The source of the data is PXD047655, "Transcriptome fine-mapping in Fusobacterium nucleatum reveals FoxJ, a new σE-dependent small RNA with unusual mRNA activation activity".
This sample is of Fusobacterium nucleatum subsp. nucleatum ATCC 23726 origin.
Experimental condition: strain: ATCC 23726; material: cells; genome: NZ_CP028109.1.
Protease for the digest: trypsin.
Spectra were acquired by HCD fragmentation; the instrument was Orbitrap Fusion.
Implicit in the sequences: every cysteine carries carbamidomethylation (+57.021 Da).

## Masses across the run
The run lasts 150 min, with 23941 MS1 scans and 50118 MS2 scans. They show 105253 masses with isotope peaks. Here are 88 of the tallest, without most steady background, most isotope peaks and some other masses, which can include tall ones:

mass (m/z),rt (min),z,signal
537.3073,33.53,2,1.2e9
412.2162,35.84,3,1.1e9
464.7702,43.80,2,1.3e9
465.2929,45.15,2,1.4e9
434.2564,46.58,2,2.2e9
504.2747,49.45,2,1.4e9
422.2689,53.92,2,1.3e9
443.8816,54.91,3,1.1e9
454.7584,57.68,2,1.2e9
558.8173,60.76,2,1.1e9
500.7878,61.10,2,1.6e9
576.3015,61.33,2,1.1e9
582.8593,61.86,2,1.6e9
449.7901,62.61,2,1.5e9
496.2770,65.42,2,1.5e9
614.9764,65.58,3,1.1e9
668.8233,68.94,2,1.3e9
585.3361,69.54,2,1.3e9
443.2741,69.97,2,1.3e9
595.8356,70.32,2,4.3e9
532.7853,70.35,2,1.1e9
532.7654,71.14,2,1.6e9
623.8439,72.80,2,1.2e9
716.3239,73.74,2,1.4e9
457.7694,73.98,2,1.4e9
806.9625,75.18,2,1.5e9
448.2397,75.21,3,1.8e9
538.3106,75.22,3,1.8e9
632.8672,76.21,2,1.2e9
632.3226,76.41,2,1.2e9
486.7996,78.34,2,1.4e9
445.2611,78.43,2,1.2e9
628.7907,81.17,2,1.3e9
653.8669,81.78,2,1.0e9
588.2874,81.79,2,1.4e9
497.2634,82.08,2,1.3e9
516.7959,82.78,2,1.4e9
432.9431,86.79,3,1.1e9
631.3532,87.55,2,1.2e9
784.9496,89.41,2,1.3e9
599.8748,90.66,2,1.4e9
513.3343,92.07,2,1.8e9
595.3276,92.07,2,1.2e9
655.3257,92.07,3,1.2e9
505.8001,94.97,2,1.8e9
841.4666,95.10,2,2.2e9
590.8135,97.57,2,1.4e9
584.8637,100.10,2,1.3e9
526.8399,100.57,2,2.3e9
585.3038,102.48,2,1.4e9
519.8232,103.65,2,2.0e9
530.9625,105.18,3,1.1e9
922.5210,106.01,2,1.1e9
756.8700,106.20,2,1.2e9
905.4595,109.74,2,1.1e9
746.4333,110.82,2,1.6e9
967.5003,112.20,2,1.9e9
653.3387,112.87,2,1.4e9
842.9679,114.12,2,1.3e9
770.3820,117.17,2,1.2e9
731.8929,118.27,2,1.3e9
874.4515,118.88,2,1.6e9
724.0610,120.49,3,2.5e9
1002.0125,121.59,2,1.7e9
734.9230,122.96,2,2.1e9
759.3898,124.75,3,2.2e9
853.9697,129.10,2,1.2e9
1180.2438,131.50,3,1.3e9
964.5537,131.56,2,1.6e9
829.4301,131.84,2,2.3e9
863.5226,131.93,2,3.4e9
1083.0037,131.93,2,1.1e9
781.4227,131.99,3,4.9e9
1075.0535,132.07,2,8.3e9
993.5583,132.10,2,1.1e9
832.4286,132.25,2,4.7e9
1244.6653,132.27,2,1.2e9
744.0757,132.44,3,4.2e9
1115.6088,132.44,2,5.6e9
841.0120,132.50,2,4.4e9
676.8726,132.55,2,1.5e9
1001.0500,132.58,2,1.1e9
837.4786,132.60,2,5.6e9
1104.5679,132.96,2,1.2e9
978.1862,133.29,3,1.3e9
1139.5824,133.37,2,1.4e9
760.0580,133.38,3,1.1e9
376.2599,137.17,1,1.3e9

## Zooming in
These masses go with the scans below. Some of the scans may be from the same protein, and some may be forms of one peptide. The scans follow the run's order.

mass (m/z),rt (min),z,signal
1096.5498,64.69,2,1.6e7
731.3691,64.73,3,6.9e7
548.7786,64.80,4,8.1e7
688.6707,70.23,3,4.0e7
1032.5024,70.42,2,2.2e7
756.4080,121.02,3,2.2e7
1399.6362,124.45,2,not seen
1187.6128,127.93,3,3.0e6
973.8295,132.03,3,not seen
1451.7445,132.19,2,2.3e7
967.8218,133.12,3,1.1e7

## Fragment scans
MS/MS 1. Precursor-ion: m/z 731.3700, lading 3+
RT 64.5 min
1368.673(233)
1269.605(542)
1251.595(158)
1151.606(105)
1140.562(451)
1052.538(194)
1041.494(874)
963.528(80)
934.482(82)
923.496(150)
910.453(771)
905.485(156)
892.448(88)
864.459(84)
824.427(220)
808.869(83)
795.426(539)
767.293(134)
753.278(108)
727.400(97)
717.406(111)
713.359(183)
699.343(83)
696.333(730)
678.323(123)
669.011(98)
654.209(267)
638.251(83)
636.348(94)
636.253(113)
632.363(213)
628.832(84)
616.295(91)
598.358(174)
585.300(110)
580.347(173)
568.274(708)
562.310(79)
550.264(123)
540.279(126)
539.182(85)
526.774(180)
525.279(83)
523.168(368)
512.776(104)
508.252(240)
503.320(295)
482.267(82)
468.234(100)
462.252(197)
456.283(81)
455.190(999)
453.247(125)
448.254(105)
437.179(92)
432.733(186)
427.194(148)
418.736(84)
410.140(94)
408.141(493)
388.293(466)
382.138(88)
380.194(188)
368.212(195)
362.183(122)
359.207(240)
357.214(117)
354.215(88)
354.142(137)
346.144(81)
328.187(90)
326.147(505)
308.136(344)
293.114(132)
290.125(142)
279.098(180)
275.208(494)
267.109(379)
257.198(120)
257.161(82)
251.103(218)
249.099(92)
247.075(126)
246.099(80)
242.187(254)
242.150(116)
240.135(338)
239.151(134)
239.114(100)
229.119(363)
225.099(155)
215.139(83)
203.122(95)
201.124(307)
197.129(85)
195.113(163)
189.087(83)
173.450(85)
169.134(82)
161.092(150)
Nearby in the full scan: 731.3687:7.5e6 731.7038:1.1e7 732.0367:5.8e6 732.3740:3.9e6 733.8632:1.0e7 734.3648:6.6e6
Peak assignments: 275.208 (y2 +KK), 388.293 (y3 +L), 503.320 (y4 +D), 632.363 (y5 +E), 795.426 (y6 +Y), 910.453 (y7 +D), 1041.494 (y8 +M), 1140.562 (y9 +V), 1269.605 (y10 +E), 1368.673 (y11 +V), 189.087 (b2 +TS), 326.147 (b3 +H), 455.190 (b4 +E), 568.274 (b5 +I), 696.333 (b6 +Q), 824.427 (b7 +K), 923.496 (b8 +V), 462.252 (b8^2), 1052.538 (b9 +E), 526.774 (b9^2), 1151.606 (b10 +V), 699.343 (b12^2 +MD), 257.198 (y2-H2O), 892.448 (y7-H2O), 1251.595 (y10-H2O), 308.136 (b3-H2O), 437.179 (b4-H2O), 550.264 (b5-H2O), 678.323 (b6-H2O), 905.485 (b8-H2O), 453.247 (b8-H2O^2), 161.092 (a2), 427.194 (a4), 540.279 (a5), 201.124 (VE-CO internal), 225.099 (SH internal), 229.119 (VE internal), 239.114 (HE-CO internal), 242.150 (IQ internal), 242.187 (LK internal), 247.075 (MD internal), 249.099 (HE-H2O internal), 251.103 (DY-CO internal), 257.161 (QK internal), 267.109 (HE internal), 279.098 (DY internal), 293.114 (YE internal), 328.187 (VEV internal), 346.144 (VMD internal), 354.142 (SHE internal), 357.214 (KVE internal), 362.183 (HEI-H2O internal), 380.194 (HEI internal), 408.141 (DYE internal), 410.140 (MDY internal), 456.283 (KVEV internal), 508.252 (HEIQ internal), 523.168 (DYED internal), 539.182 (MDYE internal)
Plausible peptides:
1. TSHEIQKVEVMDYEDLKK (prob. 0.99)
Source protein: Pyruvate synthase (nifJ, D5RD18)

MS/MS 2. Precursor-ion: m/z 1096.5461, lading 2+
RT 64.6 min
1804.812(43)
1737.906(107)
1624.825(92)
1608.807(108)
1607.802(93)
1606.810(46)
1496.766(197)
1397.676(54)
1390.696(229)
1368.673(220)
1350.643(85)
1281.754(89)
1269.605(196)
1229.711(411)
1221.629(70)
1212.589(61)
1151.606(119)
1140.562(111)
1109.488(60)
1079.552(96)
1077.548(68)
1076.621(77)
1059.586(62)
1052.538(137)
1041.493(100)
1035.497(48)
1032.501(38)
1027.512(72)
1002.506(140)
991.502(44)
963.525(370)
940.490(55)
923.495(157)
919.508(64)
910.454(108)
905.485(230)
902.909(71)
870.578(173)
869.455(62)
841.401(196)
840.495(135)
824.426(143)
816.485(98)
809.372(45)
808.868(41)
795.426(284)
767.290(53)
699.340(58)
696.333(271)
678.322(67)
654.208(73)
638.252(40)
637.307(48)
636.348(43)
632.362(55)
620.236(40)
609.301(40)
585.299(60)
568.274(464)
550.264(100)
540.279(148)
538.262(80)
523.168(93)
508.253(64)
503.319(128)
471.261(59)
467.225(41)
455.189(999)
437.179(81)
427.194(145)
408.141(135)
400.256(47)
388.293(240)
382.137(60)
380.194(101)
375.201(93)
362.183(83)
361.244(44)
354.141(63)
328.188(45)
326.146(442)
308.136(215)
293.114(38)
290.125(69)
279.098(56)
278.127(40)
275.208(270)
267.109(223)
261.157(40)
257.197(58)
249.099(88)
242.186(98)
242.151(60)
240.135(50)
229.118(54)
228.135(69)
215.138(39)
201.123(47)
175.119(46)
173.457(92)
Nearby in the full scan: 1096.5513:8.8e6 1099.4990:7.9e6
The same neutral mass as scan 1, in a different charge state and at about the same time. The peaks in common include scan 1's y4, y5, y6, y7, y8, y9, y10 and y11.
Peak assignments: 275.208 (y2 +KK), 388.293 (y3 +L), 503.319 (y4 +D), 632.362 (y5 +E), 795.426 (y6 +Y), 910.454 (y7 +D), 1041.493 (y8 +M), 1140.562 (y9 +V), 1269.605 (y10 +E), 1368.673 (y11 +V), 1496.766 (y12 +K), 1624.825 (y13 +Q), 1737.906 (y14 +I), 869.455 (y14^2), 1002.506 (y16^2 +HE), 326.146 (b3 +TSH), 455.189 (b4 +E), 568.274 (b5 +I), 696.333 (b6 +Q), 824.426 (b7 +K), 923.495 (b8 +V), 1052.538 (b9 +E), 1151.606 (b10 +V), 1397.676 (b12 +MD), 699.340 (b12^2), 1804.812 (b15 +YED), 902.909 (b15^2), 257.197 (y2-H2O), 1606.810 (y13-H2O), 1607.802 (y13-NH3), 308.136 (b3-H2O), 437.179 (b4-H2O), 550.264 (b5-H2O), 678.322 (b6-H2O), 905.485 (b8-H2O), 427.194 (a4), 540.279 (a5), 201.123 (VE-CO internal), 229.118 (VE internal), 242.151 (IQ internal), 242.186 (LK internal), 249.099 (HE-H2O internal), 267.109 (HE internal), 279.098 (DY internal), 293.114 (YE internal), 328.188 (VEV internal), 354.141 (SHE internal), 362.183 (HEI-H2O internal), 380.194 (HEI internal), 408.141 (DYE internal), 467.225 (SHEI internal), 508.253 (HEIQ internal), 523.168 (DYED internal), 1608.807 (y13-NH3 M+1)
Plausible peptides:
1. TSHEIQKVEVMDYEDLKK (prob. 0.99)
Source protein: Pyruvate synthase (nifJ, D5RD18)

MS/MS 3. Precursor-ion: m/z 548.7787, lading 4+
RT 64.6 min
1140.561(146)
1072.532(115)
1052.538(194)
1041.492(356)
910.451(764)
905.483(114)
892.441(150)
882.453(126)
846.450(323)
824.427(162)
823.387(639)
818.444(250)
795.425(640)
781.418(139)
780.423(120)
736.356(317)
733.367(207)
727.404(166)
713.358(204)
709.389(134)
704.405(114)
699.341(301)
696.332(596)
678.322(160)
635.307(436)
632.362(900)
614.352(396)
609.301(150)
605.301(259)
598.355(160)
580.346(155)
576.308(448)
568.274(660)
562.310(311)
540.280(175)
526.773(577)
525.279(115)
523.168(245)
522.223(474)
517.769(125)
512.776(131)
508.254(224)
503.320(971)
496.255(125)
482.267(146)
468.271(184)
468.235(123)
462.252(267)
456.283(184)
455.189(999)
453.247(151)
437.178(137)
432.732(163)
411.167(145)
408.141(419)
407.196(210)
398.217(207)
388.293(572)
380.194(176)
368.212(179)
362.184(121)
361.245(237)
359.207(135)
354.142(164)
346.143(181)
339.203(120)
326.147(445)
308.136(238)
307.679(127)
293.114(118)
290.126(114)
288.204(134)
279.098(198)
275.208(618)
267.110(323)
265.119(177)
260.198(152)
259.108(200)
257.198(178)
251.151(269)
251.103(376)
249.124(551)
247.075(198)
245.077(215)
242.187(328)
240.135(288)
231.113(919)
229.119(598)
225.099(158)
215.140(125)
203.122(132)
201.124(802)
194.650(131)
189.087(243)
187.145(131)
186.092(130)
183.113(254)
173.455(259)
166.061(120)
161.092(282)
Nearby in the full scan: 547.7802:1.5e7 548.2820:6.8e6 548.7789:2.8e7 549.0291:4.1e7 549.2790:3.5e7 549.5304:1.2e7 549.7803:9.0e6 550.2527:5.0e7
Same neutral mass as scan 1, at another charge and at about the same time. Shared peaks include scan 1's y2, y3, y4, y5, y6, y7, y8 and y9.
Peak assignments: 275.208 (y2 +KK), 388.293 (y3 +L), 194.650 (y3^2), 503.320 (y4 +D), 632.362 (y5 +E), 795.425 (y6 +Y), 398.217 (y6^2), 910.451 (y7 +D), 1041.492 (y8 +M), 1140.561 (y9 +V), 635.307 (y10^2 +E), 189.087 (b2 +TS), 326.147 (b3 +H), 455.189 (b4 +E), 568.274 (b5 +I), 696.332 (b6 +Q), 824.427 (b7 +K), 462.252 (b8^2 +V), 1052.538 (b9 +E), 526.773 (b9^2), 576.308 (b10^2 +V), 699.341 (b12^2 +MD), 257.198 (y2-H2O), 614.352 (y5-H2O), 307.679 (y5-H2O^2), 892.441 (y7-H2O), 308.136 (b3-H2O), 437.178 (b4-H2O), 678.322 (b6-H2O), 905.483 (b8-H2O), 453.247 (b8-H2O^2), 517.769 (b9-H2O^2), 161.092 (a2), 540.280 (a5), 201.124 (VE-CO internal), 225.099 (SH internal), 229.119 (VE internal), 242.187 (LK internal), 245.077 (ED internal), 247.075 (MD internal), 251.103 (DY-CO internal), 265.119 (YE-CO internal), 267.110 (HE internal), 279.098 (DY internal), 293.114 (YE internal), 346.143 (VMD internal), 354.142 (SHE internal), 362.184 (HEI-H2O internal), 380.194 (HEI internal), 408.141 (DYE internal), 456.283 (KVEV internal), 508.254 (HEIQ internal), 523.168 (DYED internal)
Plausible peptides:
1. TSHEIQKVEVMDYEDLKK (prob. 0.99)
Source protein: Pyruvate synthase (nifJ, D5RD18)

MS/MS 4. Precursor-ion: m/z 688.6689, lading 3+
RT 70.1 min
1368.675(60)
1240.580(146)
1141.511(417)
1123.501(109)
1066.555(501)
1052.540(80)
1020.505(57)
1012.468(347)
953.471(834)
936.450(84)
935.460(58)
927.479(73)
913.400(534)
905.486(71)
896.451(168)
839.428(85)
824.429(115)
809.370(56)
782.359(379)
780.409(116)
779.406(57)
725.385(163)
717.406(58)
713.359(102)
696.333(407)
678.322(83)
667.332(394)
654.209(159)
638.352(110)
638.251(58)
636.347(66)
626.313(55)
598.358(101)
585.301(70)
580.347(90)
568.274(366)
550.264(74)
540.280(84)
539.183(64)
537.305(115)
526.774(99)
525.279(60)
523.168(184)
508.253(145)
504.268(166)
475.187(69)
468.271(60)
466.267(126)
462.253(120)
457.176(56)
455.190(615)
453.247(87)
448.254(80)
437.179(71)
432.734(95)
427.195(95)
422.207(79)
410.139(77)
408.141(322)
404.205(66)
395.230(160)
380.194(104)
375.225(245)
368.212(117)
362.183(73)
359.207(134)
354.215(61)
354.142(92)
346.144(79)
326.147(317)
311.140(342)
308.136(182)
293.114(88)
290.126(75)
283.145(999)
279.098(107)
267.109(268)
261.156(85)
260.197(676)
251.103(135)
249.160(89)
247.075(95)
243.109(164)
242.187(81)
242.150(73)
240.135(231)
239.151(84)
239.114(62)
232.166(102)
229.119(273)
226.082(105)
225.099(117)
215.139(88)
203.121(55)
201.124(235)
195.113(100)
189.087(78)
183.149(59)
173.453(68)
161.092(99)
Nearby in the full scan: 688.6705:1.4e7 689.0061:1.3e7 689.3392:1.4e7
Against scan 2, the neutral mass is about 128.09 Da lighter. Recurring here: that scan's b3, b4, b5, b6, b7 and b9. Shifted by that mass: that scan's y3 to 260.197 (y2 here), y4 to 375.225 (y3 here), y5 to 504.268 (y4 here), y6 to 667.332 (y5 here), y7 to 782.359 (y6 here).
Peak assignments: 260.197 (y2 +LK), 375.225 (y3 +D), 504.268 (y4 +E), 667.332 (y5 +Y), 782.359 (y6 +D), 913.400 (y7 +M), 1012.468 (y8 +V), 1141.511 (y9 +E), 1240.580 (y10 +V), 1368.675 (y11 +K), 189.087 (b2 +TS), 326.147 (b3 +H), 455.190 (b4 +E), 568.274 (b5 +I), 696.333 (b6 +Q), 824.429 (b7 +K), 462.253 (b8^2 +V), 1052.540 (b9 +E), 526.774 (b9^2), 242.187 (y2-H2O), 1123.501 (y9-H2O), 308.136 (b3-H2O), 437.179 (b4-H2O), 550.264 (b5-H2O), 678.322 (b6-H2O), 404.205 (b7-NH3^2), 905.486 (b8-H2O), 453.247 (b8-H2O^2), 161.092 (a2), 427.195 (a4), 540.280 (a5), 346.144 (VMD internal), 354.142 (SHE internal), 362.183 (HEI-H2O internal), 380.194 (HEI internal), 408.141 (DYE internal), 410.139 (MDY internal), 475.187 (EVMD internal), 508.253 (HEIQ internal), 523.168 (DYED internal), 539.183 (MDYE internal)
Plausible peptides:
1. TSHEIQKVEVMDYEDLK (prob. 0.99)
Source protein: Pyruvate synthase (nifJ, D5RD18)

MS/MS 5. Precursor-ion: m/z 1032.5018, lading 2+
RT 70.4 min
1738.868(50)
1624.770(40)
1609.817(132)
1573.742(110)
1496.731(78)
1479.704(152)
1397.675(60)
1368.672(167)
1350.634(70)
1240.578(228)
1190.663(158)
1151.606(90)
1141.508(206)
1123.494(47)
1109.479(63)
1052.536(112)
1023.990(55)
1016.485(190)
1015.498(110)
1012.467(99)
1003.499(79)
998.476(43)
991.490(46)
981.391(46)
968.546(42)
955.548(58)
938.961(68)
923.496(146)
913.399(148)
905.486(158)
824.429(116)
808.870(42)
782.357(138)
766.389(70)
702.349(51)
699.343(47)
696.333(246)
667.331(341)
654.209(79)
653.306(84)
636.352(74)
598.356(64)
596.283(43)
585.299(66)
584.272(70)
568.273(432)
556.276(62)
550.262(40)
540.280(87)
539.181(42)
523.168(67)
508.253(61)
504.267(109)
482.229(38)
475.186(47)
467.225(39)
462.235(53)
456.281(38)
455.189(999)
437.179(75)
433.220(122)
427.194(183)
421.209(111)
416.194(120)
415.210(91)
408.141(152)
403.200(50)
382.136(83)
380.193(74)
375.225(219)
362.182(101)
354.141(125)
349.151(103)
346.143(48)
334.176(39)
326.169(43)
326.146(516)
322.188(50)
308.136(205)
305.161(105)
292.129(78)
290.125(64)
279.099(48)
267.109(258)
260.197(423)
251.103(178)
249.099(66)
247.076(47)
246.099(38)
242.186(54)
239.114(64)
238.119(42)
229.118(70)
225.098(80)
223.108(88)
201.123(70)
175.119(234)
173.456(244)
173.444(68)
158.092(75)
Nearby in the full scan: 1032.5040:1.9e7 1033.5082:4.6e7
The same neutral mass as scan 4, in a different charge state and at about the same time. The peaks in common include scan 4's y4, y5, y6, y7, y8, y9, y10 and y11.
Peak assignments: 260.197 (y2 +LK), 375.225 (y3 +D), 504.267 (y4 +E), 667.331 (y5 +Y), 782.357 (y6 +D), 913.399 (y7 +M), 1012.467 (y8 +V), 1141.508 (y9 +E), 1240.578 (y10 +V), 1368.672 (y11 +K), 1496.731 (y12 +Q), 1609.817 (y13 +I), 1738.868 (y14 +E), 326.146 (b3 +TSH), 455.189 (b4 +E), 568.273 (b5 +I), 696.333 (b6 +Q), 824.429 (b7 +K), 923.496 (b8 +V), 1052.536 (b9 +E), 1151.606 (b10 +V), 1397.675 (b12 +MD), 699.343 (b12^2), 242.186 (y2-H2O), 1123.494 (y9-H2O), 1479.704 (y12-NH3), 308.136 (b3-H2O), 437.179 (b4-H2O), 550.262 (b5-H2O), 905.486 (b8-H2O), 427.194 (a4), 540.280 (a5), 1023.990 (precursor-NH3^2), 201.123 (VE-CO internal), 225.098 (SH internal), 229.118 (VE internal), 239.114 (HE-CO internal), 247.076 (MD internal), 249.099 (HE-H2O internal), 251.103 (DY-CO internal), 267.109 (HE internal), 279.099 (DY internal), 346.143 (VMD internal), 354.141 (SHE internal), 362.182 (HEI-H2O internal), 380.193 (HEI internal), 408.141 (DYE internal), 456.281 (KVEV internal), 467.225 (SHEI internal), 475.186 (EVMD internal), 508.253 (HEIQ internal), 523.168 (DYED internal), 539.181 (MDYE internal)
Plausible peptides:
1. TSHEIQKVEVMDYEDLK (prob. 0.99)
Source protein: Pyruvate synthase (nifJ, D5RD18)

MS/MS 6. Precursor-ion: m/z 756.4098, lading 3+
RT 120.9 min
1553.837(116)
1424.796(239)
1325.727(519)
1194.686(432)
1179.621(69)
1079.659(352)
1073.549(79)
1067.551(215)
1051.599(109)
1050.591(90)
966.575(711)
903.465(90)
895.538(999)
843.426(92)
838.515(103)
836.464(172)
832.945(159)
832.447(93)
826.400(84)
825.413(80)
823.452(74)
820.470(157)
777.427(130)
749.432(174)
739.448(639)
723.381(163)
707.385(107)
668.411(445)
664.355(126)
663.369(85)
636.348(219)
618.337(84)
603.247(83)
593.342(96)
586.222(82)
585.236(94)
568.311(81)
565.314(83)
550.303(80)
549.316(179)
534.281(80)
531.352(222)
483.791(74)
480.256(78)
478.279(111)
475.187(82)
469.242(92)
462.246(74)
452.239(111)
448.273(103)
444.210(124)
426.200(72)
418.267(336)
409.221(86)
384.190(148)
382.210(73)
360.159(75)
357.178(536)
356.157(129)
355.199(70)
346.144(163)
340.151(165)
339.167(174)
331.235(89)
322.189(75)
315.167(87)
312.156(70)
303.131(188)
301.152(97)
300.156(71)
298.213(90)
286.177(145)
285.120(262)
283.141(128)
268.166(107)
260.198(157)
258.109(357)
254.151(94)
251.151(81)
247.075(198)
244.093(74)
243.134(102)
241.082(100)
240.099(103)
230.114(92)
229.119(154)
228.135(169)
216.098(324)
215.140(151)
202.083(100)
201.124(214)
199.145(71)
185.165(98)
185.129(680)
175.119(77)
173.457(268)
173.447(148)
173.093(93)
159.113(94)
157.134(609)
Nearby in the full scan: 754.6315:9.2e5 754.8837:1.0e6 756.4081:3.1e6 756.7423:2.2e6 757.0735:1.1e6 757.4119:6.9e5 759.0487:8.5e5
Peak assignments: 260.198 (y2 +LK), 331.235 (y3 +A), 418.267 (y4 +S), 531.352 (y5 +L), 668.411 (y6 +H), 739.448 (y7 +A), 838.515 (y8 +V), 895.538 (y9 +G), 448.273 (y9^2), 966.575 (y10 +A), 483.791 (y10^2), 1079.659 (y11 +L), 1194.686 (y12 +D), 1325.727 (y13 +M), 663.369 (y13^2), 1424.796 (y14 +V), 1553.837 (y15 +E), 777.427 (y15^2), 185.129 (b2 +LA), 286.177 (b3 +T), 843.426 (b8), 201.124 (y4-NH3^2), 832.447 (y16-H2O^2), 832.945 (y16-NH3^2), 268.166 (b3-H2O), 382.210 (b4-H2O), 469.242 (b5-H2O), 568.311 (b6-H2O), 825.413 (b8-H2O), 826.400 (b8-NH3), 157.134 (a2), 173.093 (AT internal), 202.083 (NS internal), 216.098 (TN internal), 228.135 (VQ internal), 229.119 (EV internal), 230.114 (QE-CO internal), 240.099 (QE-H2O internal), 247.075 (MD internal), 251.151 (HL internal), 258.109 (QE internal), 283.141 (NSV-H2O internal), 285.120 (TNS-H2O internal), 300.156 (DLA internal), 301.152 (NSV internal), 303.131 (TNS internal), 315.167 (SVQ internal), 322.189 (AHL internal), 339.167 (VQE-H2O internal), 346.144 (VMD internal), 357.178 (VQE internal), 360.159 (EVM internal), 409.221 (AHLS internal), 444.210 (SVQE internal), 475.187 (EVMD internal)
Plausible peptides:
1. LATNSVQEVMDLAGVAHLSALK (prob. 0.99)
Source protein: Pyruvate synthase (nifJ, D5RD18)

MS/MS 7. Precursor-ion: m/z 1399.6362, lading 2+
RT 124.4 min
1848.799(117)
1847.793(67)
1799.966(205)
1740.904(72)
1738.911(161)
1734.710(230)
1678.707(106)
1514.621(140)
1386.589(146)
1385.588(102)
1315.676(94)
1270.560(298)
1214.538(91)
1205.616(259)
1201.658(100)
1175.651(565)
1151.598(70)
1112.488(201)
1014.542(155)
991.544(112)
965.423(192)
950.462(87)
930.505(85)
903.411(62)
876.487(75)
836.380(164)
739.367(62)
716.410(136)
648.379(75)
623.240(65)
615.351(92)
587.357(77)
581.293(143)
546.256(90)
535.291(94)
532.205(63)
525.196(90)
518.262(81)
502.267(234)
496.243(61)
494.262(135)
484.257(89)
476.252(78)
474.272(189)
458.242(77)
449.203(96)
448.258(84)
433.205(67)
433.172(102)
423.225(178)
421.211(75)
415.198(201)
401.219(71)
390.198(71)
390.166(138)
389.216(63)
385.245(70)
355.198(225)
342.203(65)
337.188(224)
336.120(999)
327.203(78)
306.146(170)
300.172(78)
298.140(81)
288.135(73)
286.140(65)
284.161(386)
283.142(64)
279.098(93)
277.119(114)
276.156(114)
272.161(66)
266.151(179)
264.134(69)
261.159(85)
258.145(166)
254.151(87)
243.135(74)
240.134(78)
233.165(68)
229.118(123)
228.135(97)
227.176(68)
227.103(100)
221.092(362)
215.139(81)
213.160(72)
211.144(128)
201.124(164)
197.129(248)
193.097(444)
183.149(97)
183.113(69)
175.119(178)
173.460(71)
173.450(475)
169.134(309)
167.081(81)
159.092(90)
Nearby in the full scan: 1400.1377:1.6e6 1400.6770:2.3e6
Peak assignments: 276.156 (y2 +EK), 423.225 (y3 +F), 494.262 (y4 +A), 221.092 (b2 +GY), 336.120 (b3 +D), 449.203 (b4 +L), 546.256 (b5 +P), 950.462 (b9), 258.145 (y2-H2O), 476.252 (y4-H2O), 193.097 (a2), 421.211 (a4), 518.262 (a5), 266.151 (PVS-H2O internal), 284.161 (PVS internal), 288.135 (SAF-H2O internal), 306.146 (SAF internal), 355.198 (PVSA internal), 389.216 (AFLG internal), 502.267 (PVSAF internal), 615.351 (PVSAFL internal)
Plausible peptides:
1. GYDLPVSAFLGYEDGTFENGTAAFEK (prob. 0.90)
Source protein: a variant or close relative of Pyruvate synthase (nifJ, D5RD18)

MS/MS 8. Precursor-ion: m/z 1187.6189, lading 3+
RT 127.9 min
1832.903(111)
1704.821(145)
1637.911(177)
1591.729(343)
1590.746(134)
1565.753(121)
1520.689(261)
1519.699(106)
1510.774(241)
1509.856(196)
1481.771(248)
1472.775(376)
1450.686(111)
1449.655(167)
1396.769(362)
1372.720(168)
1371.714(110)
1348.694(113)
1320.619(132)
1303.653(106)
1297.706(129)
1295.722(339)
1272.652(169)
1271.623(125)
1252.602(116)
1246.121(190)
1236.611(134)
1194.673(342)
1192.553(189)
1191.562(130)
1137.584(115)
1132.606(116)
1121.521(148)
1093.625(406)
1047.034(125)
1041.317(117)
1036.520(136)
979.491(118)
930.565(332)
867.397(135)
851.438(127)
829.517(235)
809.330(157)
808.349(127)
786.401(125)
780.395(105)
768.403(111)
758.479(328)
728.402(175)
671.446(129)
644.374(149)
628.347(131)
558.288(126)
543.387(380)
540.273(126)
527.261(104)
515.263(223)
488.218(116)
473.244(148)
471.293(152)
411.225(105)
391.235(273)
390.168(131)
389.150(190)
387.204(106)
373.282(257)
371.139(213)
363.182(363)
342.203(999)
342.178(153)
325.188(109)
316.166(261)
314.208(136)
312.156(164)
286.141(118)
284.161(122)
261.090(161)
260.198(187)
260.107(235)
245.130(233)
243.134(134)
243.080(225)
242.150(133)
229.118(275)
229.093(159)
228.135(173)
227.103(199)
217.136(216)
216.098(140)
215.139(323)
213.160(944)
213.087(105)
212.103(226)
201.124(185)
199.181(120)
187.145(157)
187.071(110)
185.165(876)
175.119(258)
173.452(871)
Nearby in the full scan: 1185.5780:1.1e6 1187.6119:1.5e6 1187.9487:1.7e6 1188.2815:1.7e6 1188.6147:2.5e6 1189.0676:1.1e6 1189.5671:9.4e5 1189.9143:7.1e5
Peak assignments: 260.198 (y2 +LK), 373.282 (y3 +L), 187.145 (y3^2), 543.387 (y5 +GL), 671.446 (y6 +Q), 758.479 (y7 +S), 829.517 (y8 +A), 930.565 (y9 +T), 1093.625 (y10 +Y), 1194.673 (y11 +T), 1295.722 (y12 +T), 1396.769 (y13 +T), 1509.856 (y14 +L), 1637.911 (y16 +GA), 213.160 (b2 +LV), 342.203 (b3 +E), 473.244 (b4 +M), 185.165 (a2), 314.208 (a3), 242.150 (GAL internal), 371.139 (EMQ-H2O internal), 389.150 (EMQ internal), 488.218 (VEMQ internal)
Plausible peptides:
1. LVEMQSEGGAAGTVHGSLQAGALTTTYTASQGLLLK (prob. 0.90)
Source protein: Pyruvate synthase (nifJ, D5RD18)

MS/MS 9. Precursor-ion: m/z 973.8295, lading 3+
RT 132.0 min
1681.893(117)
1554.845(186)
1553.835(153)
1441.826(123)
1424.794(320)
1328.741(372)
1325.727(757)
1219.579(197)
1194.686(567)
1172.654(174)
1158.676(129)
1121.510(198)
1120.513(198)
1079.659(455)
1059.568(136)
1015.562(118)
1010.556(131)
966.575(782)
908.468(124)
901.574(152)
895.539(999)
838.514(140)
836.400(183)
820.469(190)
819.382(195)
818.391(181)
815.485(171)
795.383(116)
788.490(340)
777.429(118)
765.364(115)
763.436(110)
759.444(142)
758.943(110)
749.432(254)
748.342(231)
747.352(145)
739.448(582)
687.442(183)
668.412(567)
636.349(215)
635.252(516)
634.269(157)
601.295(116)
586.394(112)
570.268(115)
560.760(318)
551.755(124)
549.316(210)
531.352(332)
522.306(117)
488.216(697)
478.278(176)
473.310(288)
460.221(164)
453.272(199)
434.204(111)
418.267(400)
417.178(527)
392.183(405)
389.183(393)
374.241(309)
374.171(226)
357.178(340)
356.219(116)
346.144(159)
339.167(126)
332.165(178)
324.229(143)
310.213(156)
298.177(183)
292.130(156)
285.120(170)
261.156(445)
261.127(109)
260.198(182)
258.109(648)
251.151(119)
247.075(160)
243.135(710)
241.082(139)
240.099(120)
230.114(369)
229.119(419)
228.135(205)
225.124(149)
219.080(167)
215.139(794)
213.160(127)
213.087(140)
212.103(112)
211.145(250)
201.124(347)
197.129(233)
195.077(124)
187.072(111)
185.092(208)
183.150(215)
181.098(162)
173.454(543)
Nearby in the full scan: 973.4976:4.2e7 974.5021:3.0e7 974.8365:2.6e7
Peak assignments: 260.198 (y2 +LK), 418.267 (y4 +SA), 531.352 (y5 +L), 668.412 (y6 +H), 739.448 (y7 +A), 838.514 (y8 +V), 895.539 (y9 +G), 966.575 (y10 +A), 1079.659 (y11 +L), 1194.686 (y12 +D), 1325.727 (y13 +M), 1424.794 (y14 +V), 1553.835 (y15 +E), 777.429 (y15^2), 1681.893 (y16 +Q), 230.114 (b2 +QT), 434.204 (b4 +GF), 765.364 (b7 +AM(+15.99)L), 836.400 (b8 +A), 201.124 (y4-NH3^2), 212.103 (b2-H2O), 213.087 (b2-NH3), 417.178 (b4-NH3), 488.216 (b5-NH3), 634.269 (b6-H2O), 635.252 (b6-NH3), 747.352 (b7-H2O), 748.342 (b7-NH3), 818.391 (b8-H2O), 1120.513 (b11-H2O), 1219.579 (b12-H2O), 219.080 (AM(+15.99) internal), 228.135 (VQ internal), 229.119 (EV internal), 240.099 (QE-H2O internal), 247.075 (MD internal), 251.151 (HL internal), 258.109 (QE internal), 261.127 (M(+15.99)L internal), 332.165 (AM(+15.99)L internal), 339.167 (VQE-H2O internal), 346.144 (VMD internal), 357.178 (VQE internal), 374.171 (ATNS internal), 1121.510 (b11-H2O M+1), 1554.845 (y15 M+1)
Plausible peptides:
1. QTGFAM(+15.99)LATNSVQEVMDLAGVAHLSALK via the M+1 peak (prob. 0.98)
Source protein: Pyruvate synthase (nifJ, D5RD18)

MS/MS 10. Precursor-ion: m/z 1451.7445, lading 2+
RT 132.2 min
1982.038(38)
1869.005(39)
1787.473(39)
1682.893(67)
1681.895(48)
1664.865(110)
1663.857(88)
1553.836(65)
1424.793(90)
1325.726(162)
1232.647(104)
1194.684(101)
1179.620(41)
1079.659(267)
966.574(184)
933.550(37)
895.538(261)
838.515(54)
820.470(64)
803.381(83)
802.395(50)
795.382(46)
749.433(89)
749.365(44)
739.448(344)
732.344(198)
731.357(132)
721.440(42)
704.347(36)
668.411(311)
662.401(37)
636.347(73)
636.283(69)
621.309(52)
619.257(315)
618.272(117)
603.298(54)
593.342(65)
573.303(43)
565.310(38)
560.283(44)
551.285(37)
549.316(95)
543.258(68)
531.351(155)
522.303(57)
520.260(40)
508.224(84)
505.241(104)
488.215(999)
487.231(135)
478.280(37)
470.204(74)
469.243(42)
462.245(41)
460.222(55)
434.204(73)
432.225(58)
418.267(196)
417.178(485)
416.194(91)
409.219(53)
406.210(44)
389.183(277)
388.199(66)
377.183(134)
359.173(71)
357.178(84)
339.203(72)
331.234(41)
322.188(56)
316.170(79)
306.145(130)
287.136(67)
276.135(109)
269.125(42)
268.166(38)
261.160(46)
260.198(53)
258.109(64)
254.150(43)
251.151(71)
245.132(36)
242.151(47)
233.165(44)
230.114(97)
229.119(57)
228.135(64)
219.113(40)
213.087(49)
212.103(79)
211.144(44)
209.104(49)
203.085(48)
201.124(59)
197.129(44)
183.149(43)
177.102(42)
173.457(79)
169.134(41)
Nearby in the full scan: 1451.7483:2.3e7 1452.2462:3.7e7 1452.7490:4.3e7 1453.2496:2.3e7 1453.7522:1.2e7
Relative to scan 6, this peptide measures about 635.27 Da heavier. Recurring here: that scan's y8, y9, y10, y11, y12, y13, y14 and y15.
Peak assignments: 260.198 (y2 +LK), 331.234 (y3 +A), 418.267 (y4 +S), 531.351 (y5 +L), 668.411 (y6 +H), 739.448 (y7 +A), 838.515 (y8 +V), 895.538 (y9 +G), 966.574 (y10 +A), 1079.659 (y11 +L), 1194.684 (y12 +D), 1325.726 (y13 +M), 1424.793 (y14 +V), 1553.836 (y15 +E), 1681.895 (y16 +Q), 1982.038 (y19 +NSV), 230.114 (b2 +QT), 287.136 (b3 +G), 434.204 (b4 +F), 505.241 (b5 +A), 636.283 (b6 +M), 749.365 (b7 +L), 721.440 (y7-H2O), 1664.865 (y16-NH3), 212.103 (b2-H2O), 213.087 (b2-NH3), 269.125 (b3-H2O), 416.194 (b4-H2O), 417.178 (b4-NH3), 487.231 (b5-H2O), 488.215 (b5-NH3), 618.272 (b6-H2O), 619.257 (b6-NH3), 731.357 (b7-H2O), 732.344 (b7-NH3), 802.395 (b8-H2O), 803.381 (b8-NH3), 406.210 (a4), 201.124 (LS internal), 203.085 (AM internal), 209.104 (AH internal), 219.113 (FA internal), 228.135 (VQ internal), 229.119 (EV internal), 242.151 (LAG internal), 245.132 (ML internal), 251.151 (HL internal), 258.109 (QE internal), 276.135 (GFA internal), 306.145 (TGF internal), 316.170 (AML internal), 322.188 (AHL internal), 357.178 (VQE internal), 377.183 (TGFA internal), 409.219 (AHLS internal), 1682.893 (y16 M+1)
Plausible peptides:
1. QTGFAMLATNSVQEVMDLAGVAHLSALK (prob. 0.99)
Source protein: Pyruvate synthase (nifJ, D5RD18)

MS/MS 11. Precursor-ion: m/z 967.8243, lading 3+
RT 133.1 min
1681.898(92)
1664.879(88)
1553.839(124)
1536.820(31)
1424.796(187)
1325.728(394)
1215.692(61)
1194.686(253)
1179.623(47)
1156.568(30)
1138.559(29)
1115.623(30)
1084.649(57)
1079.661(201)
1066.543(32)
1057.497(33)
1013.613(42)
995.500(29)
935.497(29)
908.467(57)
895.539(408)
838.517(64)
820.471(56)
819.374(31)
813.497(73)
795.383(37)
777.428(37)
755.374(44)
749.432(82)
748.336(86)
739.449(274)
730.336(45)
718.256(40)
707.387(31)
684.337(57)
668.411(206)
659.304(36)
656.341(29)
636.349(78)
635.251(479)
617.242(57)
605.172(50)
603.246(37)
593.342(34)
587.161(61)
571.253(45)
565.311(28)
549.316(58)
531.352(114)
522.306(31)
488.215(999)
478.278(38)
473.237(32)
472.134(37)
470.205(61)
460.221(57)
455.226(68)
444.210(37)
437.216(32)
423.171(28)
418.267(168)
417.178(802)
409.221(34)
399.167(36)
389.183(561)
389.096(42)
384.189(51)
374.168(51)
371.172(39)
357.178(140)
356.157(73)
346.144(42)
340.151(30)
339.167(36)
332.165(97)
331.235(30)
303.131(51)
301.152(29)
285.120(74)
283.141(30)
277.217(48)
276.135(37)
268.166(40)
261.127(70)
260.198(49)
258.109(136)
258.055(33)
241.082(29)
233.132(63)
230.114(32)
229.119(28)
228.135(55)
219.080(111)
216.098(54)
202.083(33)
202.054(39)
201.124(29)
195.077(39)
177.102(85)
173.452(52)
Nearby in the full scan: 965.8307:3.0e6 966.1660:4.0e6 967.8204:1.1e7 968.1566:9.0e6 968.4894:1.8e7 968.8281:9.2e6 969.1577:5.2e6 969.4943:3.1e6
Compared with scan 10, this peptide measures about 1.02 Da lighter. Recurring here: scan 10's y8, y9, y11, y12, y13, y14, y15 and y16. Shifted by that mass: that scan's b6 to 635.251, b7 to 748.336.
Peak assignments: 260.198 (y2 +LK), 331.235 (y3 +A), 418.267 (y4 +S), 531.352 (y5 +L), 668.411 (y6 +H), 739.449 (y7 +A), 838.517 (y8 +V), 895.539 (y9 +G), 1079.661 (y11 +LA), 1194.686 (y12 +D), 1325.728 (y13 +M), 1424.796 (y14 +V), 1553.839 (y15 +E), 777.428 (y15^2), 1681.898 (y16 +Q), 417.178 (b4), 488.215 (b5 +A), 635.251 (b6 +M(+15.99)), 748.336 (b7 +L), 819.374 (b8 +A), 201.124 (y4-NH3^2), 1536.820 (y15-NH3), 1664.879 (y16-NH3), 195.077 (b2-H2O), 399.167 (b4-H2O), 470.205 (b5-H2O), 571.253 (b6-CH4SO), 617.242 (b6-H2O), 684.337 (b7-CH4SO), 755.374 (b8-CH4SO), 1057.497 (b11-CH4SO), 1156.568 (b12-CH4SO), 389.183 (a4), 460.221 (a5), 202.083 (NS internal), 216.098 (TN internal), 219.080 (AM(+15.99) internal), 228.135 (VQ internal), 229.119 (EV internal), 230.114 (QE-CO internal), 233.132 (M(+15.99)L-CO internal), 258.109 (QE internal), 261.127 (M(+15.99)L internal), 276.135 (GFA internal), 283.141 (NSV-H2O internal), 285.120 (TNS-H2O internal), 301.152 (NSV internal), 303.131 (TNS internal), 332.165 (AM(+15.99)L internal), 339.167 (VQE-H2O internal), 346.144 (VMD internal), 357.178 (VQE internal), 374.168 (ATNS internal), 409.221 (AHLS internal), 423.171 (GFAM(+15.99) internal), 444.210 (SVQE internal)
Plausible peptides:
1. (-17.03)-QTGFAM(+15.99)LATNSVQEVMDLAGVAHLSALK (prob. 0.99)
Source protein: Pyruvate synthase (nifJ, D5RD18)

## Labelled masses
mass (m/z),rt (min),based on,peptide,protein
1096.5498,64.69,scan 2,TSHEIQKVEVMDYEDLKK,nifJ
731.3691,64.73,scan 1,TSHEIQKVEVMDYEDLKK,nifJ
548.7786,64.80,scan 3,TSHEIQKVEVMDYEDLKK,nifJ
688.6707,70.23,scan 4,TSHEIQKVEVMDYEDLK,nifJ
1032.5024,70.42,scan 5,TSHEIQKVEVMDYEDLK,nifJ
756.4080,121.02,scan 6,LATNSVQEVMDLAGVAHLSALK,nifJ
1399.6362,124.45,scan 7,GYDLPVSAFLGYEDGTFENGTAAFEK,a variant or close relative of nifJ
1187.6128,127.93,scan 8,LVEMQSEGGAAGTVHGSLQAGALTTTYTASQGLLLK,nifJ
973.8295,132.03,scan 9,QTGFAM(+15.99)LATNSVQEVMDLAGVAHLSALK via the M+1 peak,nifJ
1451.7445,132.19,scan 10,QTGFAMLATNSVQEVMDLAGVAHLSALK,nifJ
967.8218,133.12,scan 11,(-17.03)-QTGFAM(+15.99)LATNSVQEVMDLAGVAHLSALK,nifJ

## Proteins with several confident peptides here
- Scans 1, 2, 3, 4, 5, 6, 7, 8, 9, 10 and 11: 6 peptides of Pyruvate synthase (nifJ, D5RD18) or of its close relatives.